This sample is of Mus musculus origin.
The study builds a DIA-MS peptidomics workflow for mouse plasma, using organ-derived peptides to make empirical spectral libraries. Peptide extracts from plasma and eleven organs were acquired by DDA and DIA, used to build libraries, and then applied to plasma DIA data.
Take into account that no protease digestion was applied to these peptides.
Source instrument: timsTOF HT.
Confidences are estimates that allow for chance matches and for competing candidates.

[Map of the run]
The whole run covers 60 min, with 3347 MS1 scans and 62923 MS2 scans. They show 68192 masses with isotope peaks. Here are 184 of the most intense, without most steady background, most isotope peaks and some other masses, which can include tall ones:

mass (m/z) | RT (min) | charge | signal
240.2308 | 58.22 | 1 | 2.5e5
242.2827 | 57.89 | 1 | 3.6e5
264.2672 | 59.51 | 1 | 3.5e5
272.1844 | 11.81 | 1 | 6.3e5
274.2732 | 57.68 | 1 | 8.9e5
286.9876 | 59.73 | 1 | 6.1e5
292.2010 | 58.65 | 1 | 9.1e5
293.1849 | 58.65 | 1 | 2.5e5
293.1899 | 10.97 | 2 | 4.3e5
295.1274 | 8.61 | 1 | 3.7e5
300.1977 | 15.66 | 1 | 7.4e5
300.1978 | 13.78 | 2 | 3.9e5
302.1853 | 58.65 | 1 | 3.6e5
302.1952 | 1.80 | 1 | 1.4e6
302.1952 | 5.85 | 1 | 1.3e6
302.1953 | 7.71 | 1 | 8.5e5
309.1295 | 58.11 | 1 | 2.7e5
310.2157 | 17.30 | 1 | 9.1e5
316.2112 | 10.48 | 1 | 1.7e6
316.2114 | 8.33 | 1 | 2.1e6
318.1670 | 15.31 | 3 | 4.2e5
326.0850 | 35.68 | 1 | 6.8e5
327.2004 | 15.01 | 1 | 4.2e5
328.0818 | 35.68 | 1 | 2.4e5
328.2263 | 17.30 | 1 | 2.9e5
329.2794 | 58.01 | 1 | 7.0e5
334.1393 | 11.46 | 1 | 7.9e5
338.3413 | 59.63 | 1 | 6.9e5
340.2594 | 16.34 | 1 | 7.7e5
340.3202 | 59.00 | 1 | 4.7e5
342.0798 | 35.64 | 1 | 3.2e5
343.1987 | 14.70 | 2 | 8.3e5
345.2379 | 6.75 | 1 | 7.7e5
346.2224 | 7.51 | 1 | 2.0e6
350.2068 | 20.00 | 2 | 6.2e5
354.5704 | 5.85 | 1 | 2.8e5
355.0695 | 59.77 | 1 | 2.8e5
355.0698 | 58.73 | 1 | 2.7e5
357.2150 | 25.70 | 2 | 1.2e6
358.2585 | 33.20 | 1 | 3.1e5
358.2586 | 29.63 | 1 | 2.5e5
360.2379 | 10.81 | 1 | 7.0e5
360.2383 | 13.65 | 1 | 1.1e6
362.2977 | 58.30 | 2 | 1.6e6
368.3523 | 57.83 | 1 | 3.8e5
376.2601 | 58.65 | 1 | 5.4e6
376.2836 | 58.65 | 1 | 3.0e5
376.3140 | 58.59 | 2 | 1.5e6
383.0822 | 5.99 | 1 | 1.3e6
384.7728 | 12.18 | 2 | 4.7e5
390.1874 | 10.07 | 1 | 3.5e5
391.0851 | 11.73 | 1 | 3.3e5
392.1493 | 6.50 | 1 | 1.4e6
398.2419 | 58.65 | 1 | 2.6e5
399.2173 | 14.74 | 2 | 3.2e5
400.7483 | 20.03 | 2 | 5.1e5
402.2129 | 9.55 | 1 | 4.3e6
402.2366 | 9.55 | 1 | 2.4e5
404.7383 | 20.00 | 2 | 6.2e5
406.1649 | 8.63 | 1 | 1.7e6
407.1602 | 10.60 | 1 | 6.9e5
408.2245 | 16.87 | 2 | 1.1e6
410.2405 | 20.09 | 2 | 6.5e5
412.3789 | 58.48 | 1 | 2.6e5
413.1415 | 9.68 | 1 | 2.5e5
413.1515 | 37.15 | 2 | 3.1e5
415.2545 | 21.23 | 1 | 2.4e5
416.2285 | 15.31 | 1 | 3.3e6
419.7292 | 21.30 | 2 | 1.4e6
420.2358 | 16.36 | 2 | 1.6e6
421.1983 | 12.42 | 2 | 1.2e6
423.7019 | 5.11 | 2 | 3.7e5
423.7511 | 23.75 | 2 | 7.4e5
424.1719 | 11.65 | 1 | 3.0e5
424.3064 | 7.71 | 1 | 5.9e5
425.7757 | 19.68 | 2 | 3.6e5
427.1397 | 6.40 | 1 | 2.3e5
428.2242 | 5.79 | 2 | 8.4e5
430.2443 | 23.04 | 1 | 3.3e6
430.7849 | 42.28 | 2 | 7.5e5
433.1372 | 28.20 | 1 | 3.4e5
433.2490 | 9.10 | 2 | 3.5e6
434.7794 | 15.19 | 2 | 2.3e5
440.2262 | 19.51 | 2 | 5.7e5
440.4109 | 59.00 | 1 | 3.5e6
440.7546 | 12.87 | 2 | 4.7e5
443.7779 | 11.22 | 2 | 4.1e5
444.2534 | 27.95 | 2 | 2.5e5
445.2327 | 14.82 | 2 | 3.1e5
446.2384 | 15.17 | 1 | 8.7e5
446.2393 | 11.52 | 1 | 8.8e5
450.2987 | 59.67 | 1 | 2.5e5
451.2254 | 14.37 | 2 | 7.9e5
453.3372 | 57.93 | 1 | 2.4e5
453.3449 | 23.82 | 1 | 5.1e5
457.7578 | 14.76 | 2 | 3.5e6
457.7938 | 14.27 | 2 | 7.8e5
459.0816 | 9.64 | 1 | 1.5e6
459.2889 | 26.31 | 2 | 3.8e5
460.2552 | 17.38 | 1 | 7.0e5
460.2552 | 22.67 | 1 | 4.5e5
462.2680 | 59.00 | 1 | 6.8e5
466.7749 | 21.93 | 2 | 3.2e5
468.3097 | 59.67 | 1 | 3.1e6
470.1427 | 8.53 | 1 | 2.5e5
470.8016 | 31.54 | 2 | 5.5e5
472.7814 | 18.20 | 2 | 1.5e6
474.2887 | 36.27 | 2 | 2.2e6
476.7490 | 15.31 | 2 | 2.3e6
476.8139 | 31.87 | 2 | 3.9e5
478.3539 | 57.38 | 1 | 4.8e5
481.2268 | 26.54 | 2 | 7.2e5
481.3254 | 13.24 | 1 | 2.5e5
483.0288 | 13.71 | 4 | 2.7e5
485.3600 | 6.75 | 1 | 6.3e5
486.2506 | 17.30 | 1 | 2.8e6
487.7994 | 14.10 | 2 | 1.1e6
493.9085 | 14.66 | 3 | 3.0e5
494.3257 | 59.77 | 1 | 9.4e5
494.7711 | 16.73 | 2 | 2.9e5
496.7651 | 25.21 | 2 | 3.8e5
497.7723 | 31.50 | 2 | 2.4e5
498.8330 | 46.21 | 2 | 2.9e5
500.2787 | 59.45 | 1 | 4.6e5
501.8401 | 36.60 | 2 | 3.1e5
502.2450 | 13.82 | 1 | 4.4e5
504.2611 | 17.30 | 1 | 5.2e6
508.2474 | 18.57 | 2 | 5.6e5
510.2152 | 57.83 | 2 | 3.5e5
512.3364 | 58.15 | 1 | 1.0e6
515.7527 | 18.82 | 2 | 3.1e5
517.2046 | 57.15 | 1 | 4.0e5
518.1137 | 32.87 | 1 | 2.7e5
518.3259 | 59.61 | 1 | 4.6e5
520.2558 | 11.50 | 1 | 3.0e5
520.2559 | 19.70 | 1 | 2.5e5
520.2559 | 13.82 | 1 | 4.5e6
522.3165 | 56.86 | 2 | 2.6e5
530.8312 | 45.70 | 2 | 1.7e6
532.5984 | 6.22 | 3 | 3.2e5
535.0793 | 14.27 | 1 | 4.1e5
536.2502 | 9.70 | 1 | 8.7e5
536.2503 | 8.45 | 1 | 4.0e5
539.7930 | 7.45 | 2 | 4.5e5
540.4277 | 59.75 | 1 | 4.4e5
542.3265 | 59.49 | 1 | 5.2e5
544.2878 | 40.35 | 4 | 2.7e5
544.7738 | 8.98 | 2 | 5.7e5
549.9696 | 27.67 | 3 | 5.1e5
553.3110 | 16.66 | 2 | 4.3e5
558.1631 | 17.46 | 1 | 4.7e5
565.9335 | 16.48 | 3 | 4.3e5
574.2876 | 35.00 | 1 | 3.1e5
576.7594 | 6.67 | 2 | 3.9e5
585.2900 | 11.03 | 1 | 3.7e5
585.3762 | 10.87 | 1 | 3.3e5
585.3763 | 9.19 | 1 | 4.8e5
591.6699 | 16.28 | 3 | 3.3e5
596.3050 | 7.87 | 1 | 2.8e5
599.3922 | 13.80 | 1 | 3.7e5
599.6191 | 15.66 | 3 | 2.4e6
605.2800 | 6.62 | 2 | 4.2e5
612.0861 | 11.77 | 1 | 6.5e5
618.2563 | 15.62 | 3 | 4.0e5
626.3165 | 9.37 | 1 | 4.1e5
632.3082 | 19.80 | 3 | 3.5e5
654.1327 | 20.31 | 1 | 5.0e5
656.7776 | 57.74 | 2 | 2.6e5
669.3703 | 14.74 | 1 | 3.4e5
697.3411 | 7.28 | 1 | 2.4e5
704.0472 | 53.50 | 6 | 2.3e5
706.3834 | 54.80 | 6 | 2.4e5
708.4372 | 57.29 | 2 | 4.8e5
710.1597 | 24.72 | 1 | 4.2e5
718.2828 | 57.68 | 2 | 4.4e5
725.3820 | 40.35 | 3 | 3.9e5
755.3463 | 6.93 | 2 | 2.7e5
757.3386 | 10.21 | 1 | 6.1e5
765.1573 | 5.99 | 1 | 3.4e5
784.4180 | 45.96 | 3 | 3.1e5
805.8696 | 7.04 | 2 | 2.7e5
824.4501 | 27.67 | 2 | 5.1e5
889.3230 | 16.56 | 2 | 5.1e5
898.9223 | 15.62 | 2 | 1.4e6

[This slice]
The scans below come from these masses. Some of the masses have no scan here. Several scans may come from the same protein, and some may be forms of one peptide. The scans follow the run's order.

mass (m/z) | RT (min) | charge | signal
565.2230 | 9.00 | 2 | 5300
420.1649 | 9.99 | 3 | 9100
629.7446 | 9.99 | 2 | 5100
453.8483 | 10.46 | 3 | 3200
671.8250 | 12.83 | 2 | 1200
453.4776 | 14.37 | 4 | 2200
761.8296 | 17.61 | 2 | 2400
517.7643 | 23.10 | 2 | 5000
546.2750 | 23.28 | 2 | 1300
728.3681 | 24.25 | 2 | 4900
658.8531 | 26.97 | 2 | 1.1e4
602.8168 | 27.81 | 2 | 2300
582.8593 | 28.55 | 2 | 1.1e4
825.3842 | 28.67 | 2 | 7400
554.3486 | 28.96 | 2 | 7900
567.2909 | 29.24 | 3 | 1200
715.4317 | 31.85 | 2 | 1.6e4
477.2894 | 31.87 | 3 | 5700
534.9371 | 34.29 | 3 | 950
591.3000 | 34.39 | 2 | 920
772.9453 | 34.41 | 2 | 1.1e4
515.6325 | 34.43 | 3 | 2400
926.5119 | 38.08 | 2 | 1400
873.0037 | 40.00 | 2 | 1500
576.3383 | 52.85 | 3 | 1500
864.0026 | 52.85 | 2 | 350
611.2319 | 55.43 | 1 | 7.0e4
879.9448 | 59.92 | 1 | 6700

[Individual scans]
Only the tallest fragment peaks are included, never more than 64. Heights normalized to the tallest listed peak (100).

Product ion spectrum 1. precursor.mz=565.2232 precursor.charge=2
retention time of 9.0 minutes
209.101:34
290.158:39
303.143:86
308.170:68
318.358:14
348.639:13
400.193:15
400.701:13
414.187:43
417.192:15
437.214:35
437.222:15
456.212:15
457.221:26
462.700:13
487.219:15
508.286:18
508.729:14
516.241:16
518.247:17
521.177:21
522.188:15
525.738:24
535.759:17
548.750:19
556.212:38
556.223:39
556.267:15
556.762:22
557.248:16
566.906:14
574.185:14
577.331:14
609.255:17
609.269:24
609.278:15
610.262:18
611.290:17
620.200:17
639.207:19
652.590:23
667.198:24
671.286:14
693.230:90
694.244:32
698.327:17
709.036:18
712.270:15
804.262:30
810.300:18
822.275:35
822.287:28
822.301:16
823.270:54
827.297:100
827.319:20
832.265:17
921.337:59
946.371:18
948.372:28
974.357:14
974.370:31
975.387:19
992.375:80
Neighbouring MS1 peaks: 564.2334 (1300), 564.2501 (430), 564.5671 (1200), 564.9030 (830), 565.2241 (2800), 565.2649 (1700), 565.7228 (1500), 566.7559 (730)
Assigned peaks: y2 (303.14), y4 (521.18), y6 (693.23), y7 (822.28), y8 (921.34), y9 (992.38), b2 (209.10), b3 (308.17), b4 (437.21), b6 (609.27), b7 (712.27), b8 (827.30), b9 (974.37), y7-H2O (804.26), b3-H2O (290.16), a9 (946.37), parent-H2O^2 (556.21)
Proposed peptide: HAVEGDCDFH (near certain, 99%)

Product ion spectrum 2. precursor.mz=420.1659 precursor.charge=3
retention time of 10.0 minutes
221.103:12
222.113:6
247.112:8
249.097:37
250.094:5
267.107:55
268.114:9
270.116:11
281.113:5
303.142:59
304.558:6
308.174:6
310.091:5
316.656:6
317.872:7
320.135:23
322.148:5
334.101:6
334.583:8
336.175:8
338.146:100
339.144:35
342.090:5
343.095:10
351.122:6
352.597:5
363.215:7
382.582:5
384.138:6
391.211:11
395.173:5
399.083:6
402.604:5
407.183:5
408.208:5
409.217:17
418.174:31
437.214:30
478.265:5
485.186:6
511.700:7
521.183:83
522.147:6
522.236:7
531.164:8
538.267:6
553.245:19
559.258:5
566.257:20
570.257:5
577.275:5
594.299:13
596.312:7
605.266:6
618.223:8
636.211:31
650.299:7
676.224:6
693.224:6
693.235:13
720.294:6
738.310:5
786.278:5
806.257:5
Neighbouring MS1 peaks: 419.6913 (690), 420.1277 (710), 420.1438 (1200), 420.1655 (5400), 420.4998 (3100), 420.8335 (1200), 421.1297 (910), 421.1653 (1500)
Against scan 1, this peptide measures about 129.04 Da heavier. Recurring here: that scan's y2, y4 and y6. Moved by the same mass: scan 1's b2 to 338.15 (b3 here), b3 to 437.21 (b4 here), b4 to 566.26 (b5 here), b6 to 738.31 (b7 here).
Assigned peaks: y2 (303.14), y3 (418.17), y4 (521.18), y5 (636.21), y6 (693.24), b2 (267.11), b3 (338.15), b4 (437.21), b5 (566.26), b7 (738.31), b2-H2O (249.10), b3-H2O (320.14), b6-H2O (605.27), b7-H2O (720.29), a5 (538.27), int. HAV (308.17)
Proposed peptide: EHAVEGDCDFH (near certain, 99%)

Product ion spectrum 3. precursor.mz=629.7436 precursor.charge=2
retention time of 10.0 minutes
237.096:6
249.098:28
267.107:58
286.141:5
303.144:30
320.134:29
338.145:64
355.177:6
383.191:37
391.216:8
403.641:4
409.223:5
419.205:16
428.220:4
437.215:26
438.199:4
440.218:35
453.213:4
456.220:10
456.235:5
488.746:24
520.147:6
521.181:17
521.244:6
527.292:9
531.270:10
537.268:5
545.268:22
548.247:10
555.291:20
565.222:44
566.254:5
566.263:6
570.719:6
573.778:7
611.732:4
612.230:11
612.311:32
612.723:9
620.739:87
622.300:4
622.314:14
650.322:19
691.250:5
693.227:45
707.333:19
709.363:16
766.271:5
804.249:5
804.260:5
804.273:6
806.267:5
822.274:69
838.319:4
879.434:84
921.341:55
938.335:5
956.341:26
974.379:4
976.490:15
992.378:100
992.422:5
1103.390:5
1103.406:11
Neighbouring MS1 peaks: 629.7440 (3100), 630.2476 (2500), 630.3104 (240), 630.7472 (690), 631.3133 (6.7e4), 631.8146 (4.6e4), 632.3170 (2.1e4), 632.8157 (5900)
Same neutral mass as scan 2, in a different charge state and at about the same time. Shared peaks include that scan's b2, b3, b4, b5, y2, y4 and y6.
Assigned peaks: y2 (303.14), y4 (521.18), y6 (693.23), y7 (822.27), y8 (921.34), y9 (992.38), y10^2 (565.22), b2 (267.11), b3 (338.15), b4 (437.22), b5 (566.25), b9 (956.34), b10 (1103.41), y7-H2O (804.26), b2-H2O (249.10), b3-H2O (320.13), b4-H2O (419.21), b5-H2O (548.25), b9-H2O (938.34), parent-H2O^2 (620.74), int. VEG (286.14)
Proposed peptide: EHAVEGDCDFH (near certain, 99%)

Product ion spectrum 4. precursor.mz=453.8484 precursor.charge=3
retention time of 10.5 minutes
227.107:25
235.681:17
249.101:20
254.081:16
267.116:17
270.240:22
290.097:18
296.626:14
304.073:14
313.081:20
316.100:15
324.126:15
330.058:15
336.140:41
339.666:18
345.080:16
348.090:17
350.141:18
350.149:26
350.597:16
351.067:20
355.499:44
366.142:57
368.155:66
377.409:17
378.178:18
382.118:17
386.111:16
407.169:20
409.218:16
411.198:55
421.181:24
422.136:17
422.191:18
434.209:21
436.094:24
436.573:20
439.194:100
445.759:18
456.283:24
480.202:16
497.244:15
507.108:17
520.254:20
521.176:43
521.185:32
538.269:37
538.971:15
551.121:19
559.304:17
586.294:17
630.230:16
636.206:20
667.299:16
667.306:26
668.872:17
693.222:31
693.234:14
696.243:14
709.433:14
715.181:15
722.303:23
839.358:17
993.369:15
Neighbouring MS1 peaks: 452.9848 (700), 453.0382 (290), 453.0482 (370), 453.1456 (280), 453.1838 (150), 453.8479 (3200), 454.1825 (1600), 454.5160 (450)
Relative to scan 2, the neutral mass is about 101.05 Da heavier. The peaks in common include that scan's y4, y5 and y6. Shifted by that mass: scan 2's b2 to 368.16 (b3 here), b3 to 439.19 (b4 here), b4 to 538.27 (b5 here), b5 to 667.31 (b6 here), b7 to 839.36 (b8 here).
Assigned peaks: y4 (521.19), y5 (636.21), y6 (693.23), b3 (368.16), b4 (439.19), b5 (538.27), b6 (667.31), b8 (839.36), b3-H2O (350.15), b4-H2O (421.18), b5-H2O (520.25), a4 (411.20)
Proposed peptide: TEHAVEGDCDFH (near certain, 99%)

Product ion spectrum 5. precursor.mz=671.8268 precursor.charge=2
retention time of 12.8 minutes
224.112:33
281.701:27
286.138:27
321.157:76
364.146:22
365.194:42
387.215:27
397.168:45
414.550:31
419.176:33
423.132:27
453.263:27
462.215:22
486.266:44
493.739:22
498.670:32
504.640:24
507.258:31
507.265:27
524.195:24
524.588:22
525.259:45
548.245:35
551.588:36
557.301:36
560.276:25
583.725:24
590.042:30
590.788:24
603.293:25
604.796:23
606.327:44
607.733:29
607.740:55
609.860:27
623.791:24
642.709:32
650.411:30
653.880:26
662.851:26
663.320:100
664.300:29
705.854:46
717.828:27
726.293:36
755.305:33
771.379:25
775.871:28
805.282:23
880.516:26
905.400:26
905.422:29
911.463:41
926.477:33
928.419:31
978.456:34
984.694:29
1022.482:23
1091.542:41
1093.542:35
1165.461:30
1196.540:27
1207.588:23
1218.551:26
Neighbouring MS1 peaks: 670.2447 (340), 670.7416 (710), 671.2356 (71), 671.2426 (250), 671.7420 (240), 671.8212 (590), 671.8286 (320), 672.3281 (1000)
Assigned peaks: y3 (321.16), y5 (507.26), y6 (606.33), y10 (978.46), y11 (1091.54), y12^2 (603.29), b3 (365.19), b9^2 (462.22), b10 (1022.48), b11 (1093.54), b12 (1196.54), b9-H2O (905.42), a2 (224.11), parent-NH3^2 (663.32)
Proposed peptide: HNLGGEEVSVACK (near certain, 99%)

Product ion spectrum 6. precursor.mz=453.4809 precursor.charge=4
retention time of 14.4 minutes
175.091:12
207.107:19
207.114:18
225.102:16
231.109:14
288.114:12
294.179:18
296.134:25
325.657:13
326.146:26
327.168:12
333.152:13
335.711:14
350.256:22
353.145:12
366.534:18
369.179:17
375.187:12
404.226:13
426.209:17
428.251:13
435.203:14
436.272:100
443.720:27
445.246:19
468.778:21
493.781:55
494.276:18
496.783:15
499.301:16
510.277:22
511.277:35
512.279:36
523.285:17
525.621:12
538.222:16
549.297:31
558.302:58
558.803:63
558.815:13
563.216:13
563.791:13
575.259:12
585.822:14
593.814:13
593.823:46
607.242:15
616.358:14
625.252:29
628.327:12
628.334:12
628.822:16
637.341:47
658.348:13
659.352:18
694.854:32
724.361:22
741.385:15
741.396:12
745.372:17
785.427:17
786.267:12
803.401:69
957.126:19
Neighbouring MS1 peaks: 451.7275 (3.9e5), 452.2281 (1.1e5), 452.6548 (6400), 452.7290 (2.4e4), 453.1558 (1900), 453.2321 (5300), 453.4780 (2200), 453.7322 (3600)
Assigned peaks: y3 (375.19), y5 (616.36), y7^2 (436.27), y8^2 (493.78), y9^2 (558.30), y10^2 (593.82), y11^2 (637.34), y12^2 (694.85), b2 (225.10), b3 (326.15), b5 (538.22), b6 (625.25), y9-H2O^2 (549.30), y11-H2O^2 (628.33), y11-NH3^2 (628.82), b6-H2O (607.24), int. DVRK (499.30), y9^2 13C (558.80)
Proposed peptide: HSTPDSAEDVRKLCPR (near certain, 99%)

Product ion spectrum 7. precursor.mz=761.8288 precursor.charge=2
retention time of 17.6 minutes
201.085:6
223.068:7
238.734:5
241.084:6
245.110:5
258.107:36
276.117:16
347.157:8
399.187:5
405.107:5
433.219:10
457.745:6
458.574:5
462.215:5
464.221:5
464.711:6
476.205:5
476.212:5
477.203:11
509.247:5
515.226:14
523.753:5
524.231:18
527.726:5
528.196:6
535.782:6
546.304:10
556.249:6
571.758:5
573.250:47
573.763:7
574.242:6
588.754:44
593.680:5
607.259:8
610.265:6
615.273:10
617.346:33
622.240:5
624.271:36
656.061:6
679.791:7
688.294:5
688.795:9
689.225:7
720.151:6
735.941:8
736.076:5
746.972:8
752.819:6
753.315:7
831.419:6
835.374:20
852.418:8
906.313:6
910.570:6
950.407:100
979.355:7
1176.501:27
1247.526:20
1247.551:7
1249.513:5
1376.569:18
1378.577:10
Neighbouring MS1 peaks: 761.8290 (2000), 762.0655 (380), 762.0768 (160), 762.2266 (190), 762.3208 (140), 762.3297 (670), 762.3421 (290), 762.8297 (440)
Assigned peaks: y2 (276.12), y3 (347.16), y4 (476.21), y5 (573.25), y8 (906.31), y12^2 (688.29), b3 (433.22), b4 (546.30), b5 (617.35), b7 (835.37), b8 (950.41), b9^2 (524.23), b10 (1176.50), b10^2 (588.75), b11 (1247.53), b11^2 (624.27), b12 (1376.57), b12^2 (688.80), y2-H2O (258.11), b9-H2O^2 (515.23), b11-H2O^2 (615.27), b12-H2O^2 (679.79), parent-H2O^2 (752.82), parent-NH3^2 (753.32), int. ACDD (405.11)
Proposed peptide: FRELACDDPEAEQ (near certain, 99%)

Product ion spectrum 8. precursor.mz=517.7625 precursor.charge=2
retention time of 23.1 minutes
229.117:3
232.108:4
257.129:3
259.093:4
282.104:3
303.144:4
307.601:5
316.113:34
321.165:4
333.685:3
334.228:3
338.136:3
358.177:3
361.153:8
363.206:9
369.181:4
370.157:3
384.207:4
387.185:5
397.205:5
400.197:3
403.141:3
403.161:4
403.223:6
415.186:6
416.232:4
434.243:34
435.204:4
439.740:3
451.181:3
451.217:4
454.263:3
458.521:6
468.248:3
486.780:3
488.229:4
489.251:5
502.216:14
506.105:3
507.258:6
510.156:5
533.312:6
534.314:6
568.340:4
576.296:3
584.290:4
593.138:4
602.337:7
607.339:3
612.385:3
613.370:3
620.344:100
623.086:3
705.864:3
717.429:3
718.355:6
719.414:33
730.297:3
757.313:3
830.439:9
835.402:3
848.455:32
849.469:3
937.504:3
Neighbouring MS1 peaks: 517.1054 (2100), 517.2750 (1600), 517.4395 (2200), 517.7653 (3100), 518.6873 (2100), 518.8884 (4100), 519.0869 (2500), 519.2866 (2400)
Assigned peaks: y3 (363.21), y4 (434.24), y5 (533.31), y6 (620.34), y7 (719.41), y8 (848.46), y9^2 (489.25), b3 (316.11), b4 (415.19), b5 (502.22), y4-H2O (416.23), y6-H2O (602.34), y8-H2O (830.44), b8-H2O (757.31), a4 (387.19), int. EV (229.12), int. EE (259.09), int. SVAC (361.15)
Proposed peptide: GEEVSVACKL (near certain, 99%)

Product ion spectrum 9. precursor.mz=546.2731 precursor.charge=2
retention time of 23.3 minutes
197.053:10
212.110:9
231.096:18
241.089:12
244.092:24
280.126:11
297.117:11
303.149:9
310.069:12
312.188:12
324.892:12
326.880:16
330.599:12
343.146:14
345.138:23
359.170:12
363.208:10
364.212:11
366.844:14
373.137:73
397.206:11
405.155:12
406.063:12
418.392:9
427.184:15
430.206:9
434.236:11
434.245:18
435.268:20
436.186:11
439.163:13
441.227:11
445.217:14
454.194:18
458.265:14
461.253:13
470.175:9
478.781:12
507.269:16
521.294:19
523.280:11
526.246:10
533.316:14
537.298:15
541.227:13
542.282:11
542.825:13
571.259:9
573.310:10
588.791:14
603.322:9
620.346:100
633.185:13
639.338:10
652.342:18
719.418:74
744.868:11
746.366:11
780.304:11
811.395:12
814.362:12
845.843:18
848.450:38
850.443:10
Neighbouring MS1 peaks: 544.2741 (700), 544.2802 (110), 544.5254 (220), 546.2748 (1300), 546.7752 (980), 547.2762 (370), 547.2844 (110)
Relative to scan 8, this peptide measures about 57.02 Da heavier. The peaks in common include scan 8's y3, y4, y5, y6, y7 and y8. Shifted by that mass: scan 8's b3 to 373.14 (b4 here).
Assigned peaks: y3 (363.21), y4 (434.25), y5 (533.32), y6 (620.35), y7 (719.42), y8 (848.45), b3 (244.09), b4 (373.14), y6-NH3 (603.32), b5-H2O (454.19), b6-H2O (541.23), int. ACK (303.15)
Proposed peptide: GGEEVSVACKL (near certain, 99%)

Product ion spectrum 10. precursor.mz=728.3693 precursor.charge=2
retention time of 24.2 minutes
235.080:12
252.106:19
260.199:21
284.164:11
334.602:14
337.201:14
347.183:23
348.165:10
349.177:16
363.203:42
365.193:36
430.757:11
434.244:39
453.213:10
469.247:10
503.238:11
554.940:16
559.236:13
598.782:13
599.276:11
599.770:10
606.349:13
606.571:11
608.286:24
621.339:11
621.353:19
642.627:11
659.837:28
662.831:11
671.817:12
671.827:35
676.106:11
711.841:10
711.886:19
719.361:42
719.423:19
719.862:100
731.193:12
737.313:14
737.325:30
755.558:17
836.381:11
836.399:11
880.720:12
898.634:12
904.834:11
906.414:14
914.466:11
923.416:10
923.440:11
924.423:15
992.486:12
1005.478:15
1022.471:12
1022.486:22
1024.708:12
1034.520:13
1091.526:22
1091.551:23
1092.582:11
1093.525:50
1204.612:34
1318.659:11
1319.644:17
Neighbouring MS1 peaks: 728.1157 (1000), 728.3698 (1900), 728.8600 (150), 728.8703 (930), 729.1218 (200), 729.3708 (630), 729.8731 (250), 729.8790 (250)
Compared with scan 5, the neutral mass is about 113.08 Da heavier. Shared peaks include that scan's b3, b10 and b11. Moved by the same mass, divided by the ion's charge: scan 5's y3 to 434.24 (y4 here), y6 to 719.42 (y7 here), y10 to 1091.55 (y11 here), y11 to 1204.61 (y12 here), y12^2 to 659.84 (y13^2 here).
Assigned peaks: y2 (260.20), y3 (363.20), y4 (434.24), y7 (719.42), y10 (1034.52), y11 (1091.55), y12 (1204.61), y13 (1318.66), y13^2 (659.84), b2 (252.11), b3 (365.19), b6 (608.29), b7 (737.33), b8 (836.38), b9 (923.42), b10 (1022.49), b11 (1093.53), b12^2 (598.78), b13^2 (662.83), b2-NH3 (235.08), b3-H2O (347.18), b3-NH3 (348.17), b9-H2O^2 (453.21), b10-NH3 (1005.48), b10-NH3^2 (503.24), a3 (337.20), parent-H2O^2 (719.36), parent-NH3^2 (719.86)
Proposed peptide: HNLGGEEVSVACKL (near certain, 99%)

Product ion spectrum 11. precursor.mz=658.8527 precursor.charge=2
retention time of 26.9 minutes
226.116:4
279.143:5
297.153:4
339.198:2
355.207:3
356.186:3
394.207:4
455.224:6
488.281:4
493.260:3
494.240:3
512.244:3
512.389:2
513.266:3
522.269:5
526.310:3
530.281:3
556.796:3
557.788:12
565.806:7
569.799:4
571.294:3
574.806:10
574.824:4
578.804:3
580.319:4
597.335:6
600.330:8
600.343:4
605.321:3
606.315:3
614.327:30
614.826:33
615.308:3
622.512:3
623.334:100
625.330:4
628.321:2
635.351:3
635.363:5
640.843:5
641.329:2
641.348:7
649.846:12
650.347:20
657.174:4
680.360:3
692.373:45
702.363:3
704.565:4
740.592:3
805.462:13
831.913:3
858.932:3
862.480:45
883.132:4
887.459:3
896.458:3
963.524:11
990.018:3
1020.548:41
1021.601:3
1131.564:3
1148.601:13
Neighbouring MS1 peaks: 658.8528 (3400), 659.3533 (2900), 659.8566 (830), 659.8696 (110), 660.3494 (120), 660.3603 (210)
Assigned peaks: y4 (488.28), y5 (635.35), y6 (692.37), y7 (805.46), y8 (862.48), y9 (963.52), y10 (1020.55), y11 (1148.60), y11^2 (574.81), y12^2 (623.33), b3 (297.15), b5 (455.22), b6 (512.24), b7 (625.33), b10^2 (493.26), b11^2 (557.79), b12^2 (614.33), y11-H2O^2 (565.81), y12-NH3^2 (614.83), b3-H2O (279.14), b6-H2O (494.24), b12-H2O^2 (605.32), a7 (597.34), parent-H2O^2 (649.85), parent-NH3^2 (650.35)
Proposed peptide: APQGTGLGFRELA (near certain, 99%)

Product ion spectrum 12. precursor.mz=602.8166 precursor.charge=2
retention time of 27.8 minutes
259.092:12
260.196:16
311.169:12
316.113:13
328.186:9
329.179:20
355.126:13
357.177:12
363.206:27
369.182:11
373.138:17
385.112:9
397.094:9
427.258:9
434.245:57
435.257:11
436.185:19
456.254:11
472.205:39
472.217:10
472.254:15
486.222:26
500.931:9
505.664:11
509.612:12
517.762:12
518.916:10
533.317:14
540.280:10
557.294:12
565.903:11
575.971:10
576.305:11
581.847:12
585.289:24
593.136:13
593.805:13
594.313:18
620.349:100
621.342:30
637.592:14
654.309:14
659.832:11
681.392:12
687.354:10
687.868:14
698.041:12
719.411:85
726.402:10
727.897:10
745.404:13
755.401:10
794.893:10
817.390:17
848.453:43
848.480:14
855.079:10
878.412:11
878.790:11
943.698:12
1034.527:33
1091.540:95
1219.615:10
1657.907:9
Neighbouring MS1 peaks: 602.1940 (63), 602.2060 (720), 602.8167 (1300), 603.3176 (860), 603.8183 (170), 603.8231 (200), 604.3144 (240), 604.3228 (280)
Compared with scan 9, the neutral mass is about 113.09 Da heavier. Shared peaks include scan 9's y3, y4, y5, y6, y7 and y8. Moved by the same mass: scan 9's b3 to 357.18 (b4 here), b4 to 486.22 (b5 here).
Assigned peaks: y2 (260.20), y3 (363.21), y4 (434.25), y5 (533.32), y6 (620.35), y7 (719.41), y8 (848.45), y10 (1034.53), y10^2 (517.76), y11 (1091.54), b4 (357.18), b5 (486.22), b6 (585.29), b7-H2O (654.31), a6 (557.29), parent-H2O^2 (593.81), parent-NH3^2 (594.31), int. EE (259.09), int. GEE (316.11), int. GGEE (373.14)
Proposed peptide: LGGEEVSVACKL (near certain, 99%)

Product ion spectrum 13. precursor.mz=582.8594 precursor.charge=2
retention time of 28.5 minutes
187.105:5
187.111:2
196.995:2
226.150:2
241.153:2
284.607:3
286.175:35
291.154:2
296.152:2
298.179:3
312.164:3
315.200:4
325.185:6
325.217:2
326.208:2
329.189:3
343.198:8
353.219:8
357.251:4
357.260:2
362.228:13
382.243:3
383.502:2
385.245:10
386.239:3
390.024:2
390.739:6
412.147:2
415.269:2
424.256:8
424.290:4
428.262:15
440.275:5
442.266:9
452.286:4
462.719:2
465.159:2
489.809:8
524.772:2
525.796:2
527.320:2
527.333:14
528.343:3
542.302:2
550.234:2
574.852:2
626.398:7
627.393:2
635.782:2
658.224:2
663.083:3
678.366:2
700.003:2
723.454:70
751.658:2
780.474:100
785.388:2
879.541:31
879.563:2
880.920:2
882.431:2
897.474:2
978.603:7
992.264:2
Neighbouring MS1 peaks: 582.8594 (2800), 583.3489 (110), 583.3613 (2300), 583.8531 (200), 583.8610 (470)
Assigned peaks: y3 (329.19), y4 (428.26), y5 (527.33), y6 (626.40), y7 (723.45), y7^2 (362.23), y8 (780.47), y8^2 (390.74), y9 (879.54), y9^2 (440.28), y10 (978.60), y10^2 (489.81), b2 (187.11), b3 (286.18), b4 (385.25), b5 (442.27), y3-NH3 (312.16), b5-H2O (424.26), a4 (357.25), int. VVGP (353.22)
Proposed peptide: SVVVGPVVVPRG (near certain, 99%)

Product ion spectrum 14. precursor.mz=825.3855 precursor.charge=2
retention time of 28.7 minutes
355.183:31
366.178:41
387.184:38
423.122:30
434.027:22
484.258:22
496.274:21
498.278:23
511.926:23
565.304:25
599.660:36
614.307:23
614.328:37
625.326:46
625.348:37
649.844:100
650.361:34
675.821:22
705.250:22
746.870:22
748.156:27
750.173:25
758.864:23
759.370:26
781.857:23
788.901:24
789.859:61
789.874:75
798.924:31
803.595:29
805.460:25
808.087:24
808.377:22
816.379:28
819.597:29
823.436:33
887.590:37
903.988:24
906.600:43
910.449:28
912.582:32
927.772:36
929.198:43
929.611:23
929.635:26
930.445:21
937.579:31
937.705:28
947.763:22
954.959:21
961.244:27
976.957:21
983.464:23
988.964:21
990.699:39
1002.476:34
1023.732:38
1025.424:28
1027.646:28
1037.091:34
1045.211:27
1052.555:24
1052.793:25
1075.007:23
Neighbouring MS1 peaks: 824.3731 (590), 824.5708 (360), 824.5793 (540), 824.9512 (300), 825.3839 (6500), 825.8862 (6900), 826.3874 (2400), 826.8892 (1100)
Compared with scan 11, this peptide measures about 333.07 Da heavier. The peaks in common include that scan's b7 and b12^2. Moved by the same mass, divided by the ion's charge: scan 11's y6 to 1025.42 (y9 here), y12^2 to 789.86 (y15^2 here).
Assigned peaks: y4 (423.12), y9 (1025.42), y15^2 (789.86), b7 (625.33), b12^2 (614.33), b13^2 (649.84), b15^2 (758.86), b10-H2O^2 (484.26), parent-H2O^2 (816.38), b15^2 13C (759.37)
Proposed peptide: APQGTGLGFRELACDD (very likely, 90%)

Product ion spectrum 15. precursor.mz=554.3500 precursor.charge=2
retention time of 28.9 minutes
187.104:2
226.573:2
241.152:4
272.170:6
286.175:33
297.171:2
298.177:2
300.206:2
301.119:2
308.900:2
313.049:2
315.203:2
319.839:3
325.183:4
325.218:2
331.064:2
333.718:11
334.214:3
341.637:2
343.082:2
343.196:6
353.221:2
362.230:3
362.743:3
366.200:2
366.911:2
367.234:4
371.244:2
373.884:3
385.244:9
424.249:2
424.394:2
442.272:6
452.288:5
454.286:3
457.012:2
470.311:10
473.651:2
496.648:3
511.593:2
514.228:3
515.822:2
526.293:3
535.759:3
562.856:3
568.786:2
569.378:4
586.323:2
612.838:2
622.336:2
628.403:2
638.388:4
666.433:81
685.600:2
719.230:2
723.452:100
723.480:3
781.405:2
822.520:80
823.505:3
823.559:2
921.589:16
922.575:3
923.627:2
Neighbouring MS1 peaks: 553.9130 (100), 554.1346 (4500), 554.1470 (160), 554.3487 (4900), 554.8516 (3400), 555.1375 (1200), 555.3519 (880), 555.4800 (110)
Relative to scan 13, this peptide measures about 57.02 Da lighter. The peaks in common include scan 13's b2, b3, b4 and b5. Moved by the same mass: scan 13's y3 to 272.17 (y2 here), y4 to 371.24 (y3 here), y5 to 470.31 (y4 here), y6 to 569.38 (y5 here), y7 to 666.43 (y6 here).
Assigned peaks: y2 (272.17), y3 (371.24), y4 (470.31), y5 (569.38), y6 (666.43), y6^2 (333.72), y7 (723.45), y7^2 (362.23), y8 (822.52), y9 (921.59), b2 (187.10), b3 (286.18), b4 (385.24), b5 (442.27), b7 (638.39), b4-H2O (367.23), b5-H2O (424.25), int. VVGP (353.22)
Proposed peptide: SVVVGPVVVPR (near certain, 99%)

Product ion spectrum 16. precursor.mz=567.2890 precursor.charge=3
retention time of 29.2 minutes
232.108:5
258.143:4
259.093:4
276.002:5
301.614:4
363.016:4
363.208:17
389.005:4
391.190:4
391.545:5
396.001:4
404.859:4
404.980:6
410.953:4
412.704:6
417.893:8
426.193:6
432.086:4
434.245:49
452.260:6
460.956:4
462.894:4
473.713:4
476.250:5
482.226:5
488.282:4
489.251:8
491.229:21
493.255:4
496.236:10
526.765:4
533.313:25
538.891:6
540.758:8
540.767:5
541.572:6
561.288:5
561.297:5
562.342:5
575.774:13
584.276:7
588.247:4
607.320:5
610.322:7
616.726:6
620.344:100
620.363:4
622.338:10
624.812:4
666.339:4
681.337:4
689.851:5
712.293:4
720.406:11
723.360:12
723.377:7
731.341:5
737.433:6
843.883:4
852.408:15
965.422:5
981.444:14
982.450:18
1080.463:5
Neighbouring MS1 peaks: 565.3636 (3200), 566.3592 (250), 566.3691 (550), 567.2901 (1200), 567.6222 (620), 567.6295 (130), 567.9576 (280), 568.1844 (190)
Against scan 10, the neutral mass is about 244.12 Da heavier. Shared peaks include scan 10's y3 and y4. Moved by the same mass: scan 10's b2 to 496.24 (b4 here), b6 to 852.41 (b8 here), b7 to 981.44 (b9 here).
Assigned peaks: y3 (363.21), y4 (434.25), y5 (533.31), y6 (620.34), y9^2 (489.25), b4 (496.24), b6 (666.34), b7 (723.36), b8 (852.41), b9 (981.44), b9^2 (491.23), b10^2 (540.76), b11^2 (584.28), b9-H2O^2 (482.23), b11-NH3^2 (575.77), b12-H2O^2 (624.81), parent-H2O^3 (561.29), int. SVA (258.14), int. EE (259.09)
Proposed peptide: LMHNLGGEEVSVACKL (near certain, 99%)

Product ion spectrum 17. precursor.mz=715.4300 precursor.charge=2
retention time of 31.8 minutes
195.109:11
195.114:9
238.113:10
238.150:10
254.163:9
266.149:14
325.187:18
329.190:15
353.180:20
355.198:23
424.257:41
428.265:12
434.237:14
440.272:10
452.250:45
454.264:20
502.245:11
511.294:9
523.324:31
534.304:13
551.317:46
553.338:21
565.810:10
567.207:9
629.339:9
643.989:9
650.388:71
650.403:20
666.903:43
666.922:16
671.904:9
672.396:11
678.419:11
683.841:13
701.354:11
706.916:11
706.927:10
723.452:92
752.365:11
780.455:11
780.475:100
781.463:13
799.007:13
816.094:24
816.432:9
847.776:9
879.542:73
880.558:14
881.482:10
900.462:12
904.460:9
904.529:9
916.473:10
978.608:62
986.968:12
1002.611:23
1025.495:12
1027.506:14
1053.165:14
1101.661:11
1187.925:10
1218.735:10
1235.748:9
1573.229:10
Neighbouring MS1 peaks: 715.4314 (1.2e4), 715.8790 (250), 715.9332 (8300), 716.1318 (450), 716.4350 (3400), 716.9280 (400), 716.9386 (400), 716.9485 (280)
Relative to scan 13, this peptide measures about 265.14 Da heavier. Shared peaks include that scan's y3, y4, y7, y8, y9, y9^2 and y10. Moved by the same mass: scan 13's b2 to 452.25 (b5 here), b3 to 551.32 (b6 here), b4 to 650.39 (b7 here).
Assigned peaks: y3 (329.19), y4 (428.27), y7 (723.45), y8 (780.48), y9 (879.54), y9^2 (440.27), y10 (978.61), y13 (1235.75), y14^2 (666.90), b2 (195.11), b3 (266.15), b4 (353.18), b5 (452.25), b6 (551.32), b7 (650.39), b11 (1002.61), b12 (1101.66), y13-NH3 (1218.74), b5-H2O (434.24), a3 (238.15), a4 (325.19), a5 (424.26), a6 (523.32), parent-NH3^2 (706.92), int. PR (254.16), int. PASV (355.20), int. PASVV (454.26)
Proposed peptide: PPASVVVGPVVVPRG (near certain, 99%)

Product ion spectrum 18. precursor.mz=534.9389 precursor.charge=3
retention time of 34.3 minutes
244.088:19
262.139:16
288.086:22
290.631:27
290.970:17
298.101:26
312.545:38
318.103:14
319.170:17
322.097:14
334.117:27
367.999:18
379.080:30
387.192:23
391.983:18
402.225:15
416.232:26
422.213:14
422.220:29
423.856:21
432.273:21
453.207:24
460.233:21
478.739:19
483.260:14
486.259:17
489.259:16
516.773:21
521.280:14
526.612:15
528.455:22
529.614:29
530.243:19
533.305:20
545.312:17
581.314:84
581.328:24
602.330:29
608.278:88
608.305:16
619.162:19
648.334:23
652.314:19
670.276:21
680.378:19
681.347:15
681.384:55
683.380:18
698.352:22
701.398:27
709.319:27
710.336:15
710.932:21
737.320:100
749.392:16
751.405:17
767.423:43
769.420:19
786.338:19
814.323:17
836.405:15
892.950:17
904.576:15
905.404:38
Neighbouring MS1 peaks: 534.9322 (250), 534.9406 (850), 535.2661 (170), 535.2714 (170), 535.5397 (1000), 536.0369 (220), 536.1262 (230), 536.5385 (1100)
Against scan 10, this peptide measures about 147.07 Da heavier. The peaks in common include that scan's b6 and b7. Shifted by that mass: that scan's y4 to 581.31 (y5 here).
Assigned peaks: y5 (581.31), y6 (680.38), y7 (767.42), b4 (422.21), b6 (608.28), b7 (737.32), y7-H2O (749.39), y9-H2O^2 (489.26), b9-H2O (905.40), b9-H2O^2 (453.21), int. ACKL (416.23)
Proposed peptide: HNLGGEEVSVACKLF (very likely, 90%)

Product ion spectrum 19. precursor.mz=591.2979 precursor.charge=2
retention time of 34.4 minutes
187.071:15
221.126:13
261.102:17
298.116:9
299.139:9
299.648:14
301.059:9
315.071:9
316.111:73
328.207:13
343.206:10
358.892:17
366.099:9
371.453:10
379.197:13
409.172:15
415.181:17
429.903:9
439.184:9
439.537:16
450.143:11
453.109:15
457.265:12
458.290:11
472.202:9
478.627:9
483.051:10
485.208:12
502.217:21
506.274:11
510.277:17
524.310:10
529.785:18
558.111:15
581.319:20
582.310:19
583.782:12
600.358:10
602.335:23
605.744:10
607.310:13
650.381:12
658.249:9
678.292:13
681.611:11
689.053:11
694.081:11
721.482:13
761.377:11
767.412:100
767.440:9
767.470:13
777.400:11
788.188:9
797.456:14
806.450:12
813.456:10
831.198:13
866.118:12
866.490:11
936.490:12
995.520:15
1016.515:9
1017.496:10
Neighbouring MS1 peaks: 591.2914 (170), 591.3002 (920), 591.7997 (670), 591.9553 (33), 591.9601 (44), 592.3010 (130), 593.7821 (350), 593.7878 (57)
Compared with scan 8, this peptide measures about 147.07 Da heavier. Recurring here: scan 8's b3, b4 and b5. Moved by the same mass: that scan's y3 to 510.28 (y4 here), y4 to 581.32 (y5 here), y6 to 767.41 (y7 here), y7 to 866.49 (y8 here), y8 to 995.52 (y9 here).
Assigned peaks: y4 (510.28), y5 (581.32), y7 (767.41), y8 (866.49), y9 (995.52), b2 (187.07), b3 (316.11), b4 (415.18), b5 (502.22), b10 (1016.52)
Proposed peptide: GEEVSVACKLF (near certain, 99%)

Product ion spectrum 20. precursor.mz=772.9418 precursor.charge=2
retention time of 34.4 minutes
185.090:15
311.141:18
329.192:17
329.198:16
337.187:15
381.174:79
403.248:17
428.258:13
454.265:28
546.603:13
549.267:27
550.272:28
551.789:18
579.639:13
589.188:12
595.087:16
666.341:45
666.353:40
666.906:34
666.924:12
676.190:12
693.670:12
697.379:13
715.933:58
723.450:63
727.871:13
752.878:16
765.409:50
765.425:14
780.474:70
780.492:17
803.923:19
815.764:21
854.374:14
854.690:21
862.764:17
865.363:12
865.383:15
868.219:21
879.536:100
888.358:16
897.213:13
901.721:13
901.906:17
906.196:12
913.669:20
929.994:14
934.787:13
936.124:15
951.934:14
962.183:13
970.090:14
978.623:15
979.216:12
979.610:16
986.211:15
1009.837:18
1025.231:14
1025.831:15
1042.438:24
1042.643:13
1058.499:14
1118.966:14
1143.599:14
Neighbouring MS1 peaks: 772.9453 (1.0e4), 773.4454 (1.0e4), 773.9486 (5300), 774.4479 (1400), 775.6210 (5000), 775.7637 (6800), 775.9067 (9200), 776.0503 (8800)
Compared with scan 17, this peptide measures about 115.02 Da heavier. Shared peaks include that scan's y3, y4, y7, y8, y9, y10 and y14^2. Moved by the same mass: that scan's b3 to 381.17 (b4 here), b6 to 666.34 (b7 here), b7 to 765.41 (b8 here).
Assigned peaks: y3 (329.19), y4 (428.26), y7 (723.45), y8 (780.47), y9 (879.54), y10 (978.62), y14^2 (666.91), b4 (381.17), b7 (666.34), b8 (765.41), b6-H2O (549.27), a2 (185.09), int. PASVV (454.27)
Proposed peptide: DPPASVVVGPVVVPRG (near certain, 99%)

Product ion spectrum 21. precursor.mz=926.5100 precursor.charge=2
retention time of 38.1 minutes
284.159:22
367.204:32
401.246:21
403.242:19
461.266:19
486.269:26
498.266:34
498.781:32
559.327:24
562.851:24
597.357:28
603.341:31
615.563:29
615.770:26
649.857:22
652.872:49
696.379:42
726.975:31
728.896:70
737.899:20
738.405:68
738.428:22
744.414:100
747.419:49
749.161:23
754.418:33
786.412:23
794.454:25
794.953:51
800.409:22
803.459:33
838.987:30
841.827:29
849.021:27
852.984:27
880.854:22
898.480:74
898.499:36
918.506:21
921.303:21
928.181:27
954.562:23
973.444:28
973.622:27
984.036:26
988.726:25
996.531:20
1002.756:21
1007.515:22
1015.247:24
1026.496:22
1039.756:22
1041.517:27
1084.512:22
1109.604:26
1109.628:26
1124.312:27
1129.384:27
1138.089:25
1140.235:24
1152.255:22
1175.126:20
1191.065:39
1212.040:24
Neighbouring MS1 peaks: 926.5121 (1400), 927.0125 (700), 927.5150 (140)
Assigned peaks: y4 (461.27), y7 (744.41), y9 (954.56), b4 (486.27), b8 (898.48), b9^2 (498.27), b11^2 (603.34), b12^2 (652.87), b13^2 (696.38), b15^2 (803.46), b16^2 (852.98), b14-H2O^2 (737.90), b14-NH3^2 (738.41), b15-H2O^2 (794.45), b15-NH3^2 (794.95)
Proposed peptide: EISRAQNVPLPVSTLVE (near certain, 98%)

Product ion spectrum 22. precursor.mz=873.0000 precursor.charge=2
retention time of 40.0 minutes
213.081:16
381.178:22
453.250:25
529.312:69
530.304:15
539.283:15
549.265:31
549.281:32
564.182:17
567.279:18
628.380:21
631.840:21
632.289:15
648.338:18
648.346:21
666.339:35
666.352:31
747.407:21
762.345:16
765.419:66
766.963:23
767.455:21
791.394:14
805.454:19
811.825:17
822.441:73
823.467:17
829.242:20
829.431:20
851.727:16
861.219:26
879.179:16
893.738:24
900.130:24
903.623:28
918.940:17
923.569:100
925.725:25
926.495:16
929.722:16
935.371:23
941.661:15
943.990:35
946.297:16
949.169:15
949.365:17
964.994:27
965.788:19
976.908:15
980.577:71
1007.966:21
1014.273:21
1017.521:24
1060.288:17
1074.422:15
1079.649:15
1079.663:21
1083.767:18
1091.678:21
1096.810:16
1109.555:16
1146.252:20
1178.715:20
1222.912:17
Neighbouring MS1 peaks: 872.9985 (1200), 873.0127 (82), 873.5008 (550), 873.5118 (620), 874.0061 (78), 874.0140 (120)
Compared with scan 20, this peptide measures about 200.12 Da heavier. Recurring here: that scan's b4, b7 and b8. Shifted by that mass: scan 20's y3 to 529.31 (y5 here), y4 to 628.38 (y6 here), y7 to 923.57 (y9 here), y8 to 980.58 (y10 here), y9 to 1079.66 (y11 here).
Assigned peaks: y5 (529.31), y6 (628.38), y9 (923.57), y10 (980.58), y11 (1079.66), y12 (1178.72), y16^2 (766.96), b4 (381.18), b6 (567.28), b7 (666.35), b8 (765.42), b9 (822.44), b6-H2O (549.27), b7-H2O (648.34), b8-H2O (747.41), a6 (539.28)
Proposed peptide: DPPASVVVGPVVVPRGLS (very likely, 90%)

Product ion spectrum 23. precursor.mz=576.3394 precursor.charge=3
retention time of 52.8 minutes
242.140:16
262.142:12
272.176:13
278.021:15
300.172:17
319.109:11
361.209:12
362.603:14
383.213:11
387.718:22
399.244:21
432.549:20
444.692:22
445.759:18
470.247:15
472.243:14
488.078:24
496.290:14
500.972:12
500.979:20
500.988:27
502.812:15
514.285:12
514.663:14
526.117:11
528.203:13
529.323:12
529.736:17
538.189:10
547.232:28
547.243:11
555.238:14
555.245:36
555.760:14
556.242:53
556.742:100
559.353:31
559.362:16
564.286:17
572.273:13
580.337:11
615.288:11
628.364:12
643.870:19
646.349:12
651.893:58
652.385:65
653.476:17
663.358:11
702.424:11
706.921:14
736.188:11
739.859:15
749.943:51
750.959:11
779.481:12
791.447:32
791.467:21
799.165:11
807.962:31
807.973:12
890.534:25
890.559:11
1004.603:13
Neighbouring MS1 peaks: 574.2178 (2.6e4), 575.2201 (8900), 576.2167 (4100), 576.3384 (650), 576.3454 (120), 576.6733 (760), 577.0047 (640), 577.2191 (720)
Assigned peaks: y8 (791.45), y9 (890.53), y9^2 (445.76), y12^2 (651.89), y14^2 (749.94), y8-NH3^2 (387.72)
Proposed peptide: LDPVWLLVAFGRGGVK (very likely, 90%)

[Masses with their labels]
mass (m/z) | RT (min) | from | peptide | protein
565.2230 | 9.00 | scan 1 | HAVEGDCDFH | Ahsg
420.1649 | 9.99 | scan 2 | EHAVEGDCDFH | Ahsg
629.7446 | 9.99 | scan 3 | EHAVEGDCDFH | Ahsg
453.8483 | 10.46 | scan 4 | TEHAVEGDCDFH | Ahsg
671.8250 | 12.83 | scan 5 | HNLGGEEVSVACK | Ahsg
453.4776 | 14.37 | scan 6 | HSTPDSAEDVRKLCPR | Ahsg
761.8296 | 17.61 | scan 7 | FRELACDDPEAEQ | Ahsg
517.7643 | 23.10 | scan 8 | GEEVSVACKL | Ahsg
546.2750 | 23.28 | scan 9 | GGEEVSVACKL | Ahsg
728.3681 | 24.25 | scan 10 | HNLGGEEVSVACKL | Ahsg
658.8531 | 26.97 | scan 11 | APQGTGLGFRELA | Ahsg
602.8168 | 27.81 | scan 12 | LGGEEVSVACKL | Ahsg
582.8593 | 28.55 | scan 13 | SVVVGPVVVPRG | Ahsg
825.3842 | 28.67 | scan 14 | APQGTGLGFRELACDD | Ahsg
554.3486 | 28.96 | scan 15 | SVVVGPVVVPR | Ahsg
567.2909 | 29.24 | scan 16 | LMHNLGGEEVSVACKL | Ahsg
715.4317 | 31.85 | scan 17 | PPASVVVGPVVVPRG | Ahsg
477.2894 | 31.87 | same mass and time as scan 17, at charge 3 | PPASVVVGPVVVPRG | Ahsg
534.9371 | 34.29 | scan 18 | HNLGGEEVSVACKLF | Ahsg
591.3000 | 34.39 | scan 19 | GEEVSVACKLF | Ahsg
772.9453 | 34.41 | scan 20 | DPPASVVVGPVVVPRG | Ahsg
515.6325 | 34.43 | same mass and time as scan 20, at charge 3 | DPPASVVVGPVVVPRG | Ahsg
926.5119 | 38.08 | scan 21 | EISRAQNVPLPVSTLVE | Ahsg
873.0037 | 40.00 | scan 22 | DPPASVVVGPVVVPRGLS | Ahsg
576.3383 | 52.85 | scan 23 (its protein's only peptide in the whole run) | LDPVWLLVAFGRGGVK | Cr1l (rests on one peptide)
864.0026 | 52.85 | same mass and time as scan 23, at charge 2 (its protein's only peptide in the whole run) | LDPVWLLVAFGRGGVK | Cr1l (rests on one peptide)
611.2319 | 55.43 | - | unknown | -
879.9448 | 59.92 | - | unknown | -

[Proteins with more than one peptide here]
- Scans 1, 2, 3, 4, 5, 6, 7, 8, 9, 10, 11, 12, 13, 14, 15, 16, 17, 18, 19, 20, 21 and 22: 21 peptides of Alpha-2-HS-glycoprotein (Ahsg, P29699). These scans cover residues 19-39, 106-117, 133-148, 184-200, 234-250 and 275-292 of its 345 residues.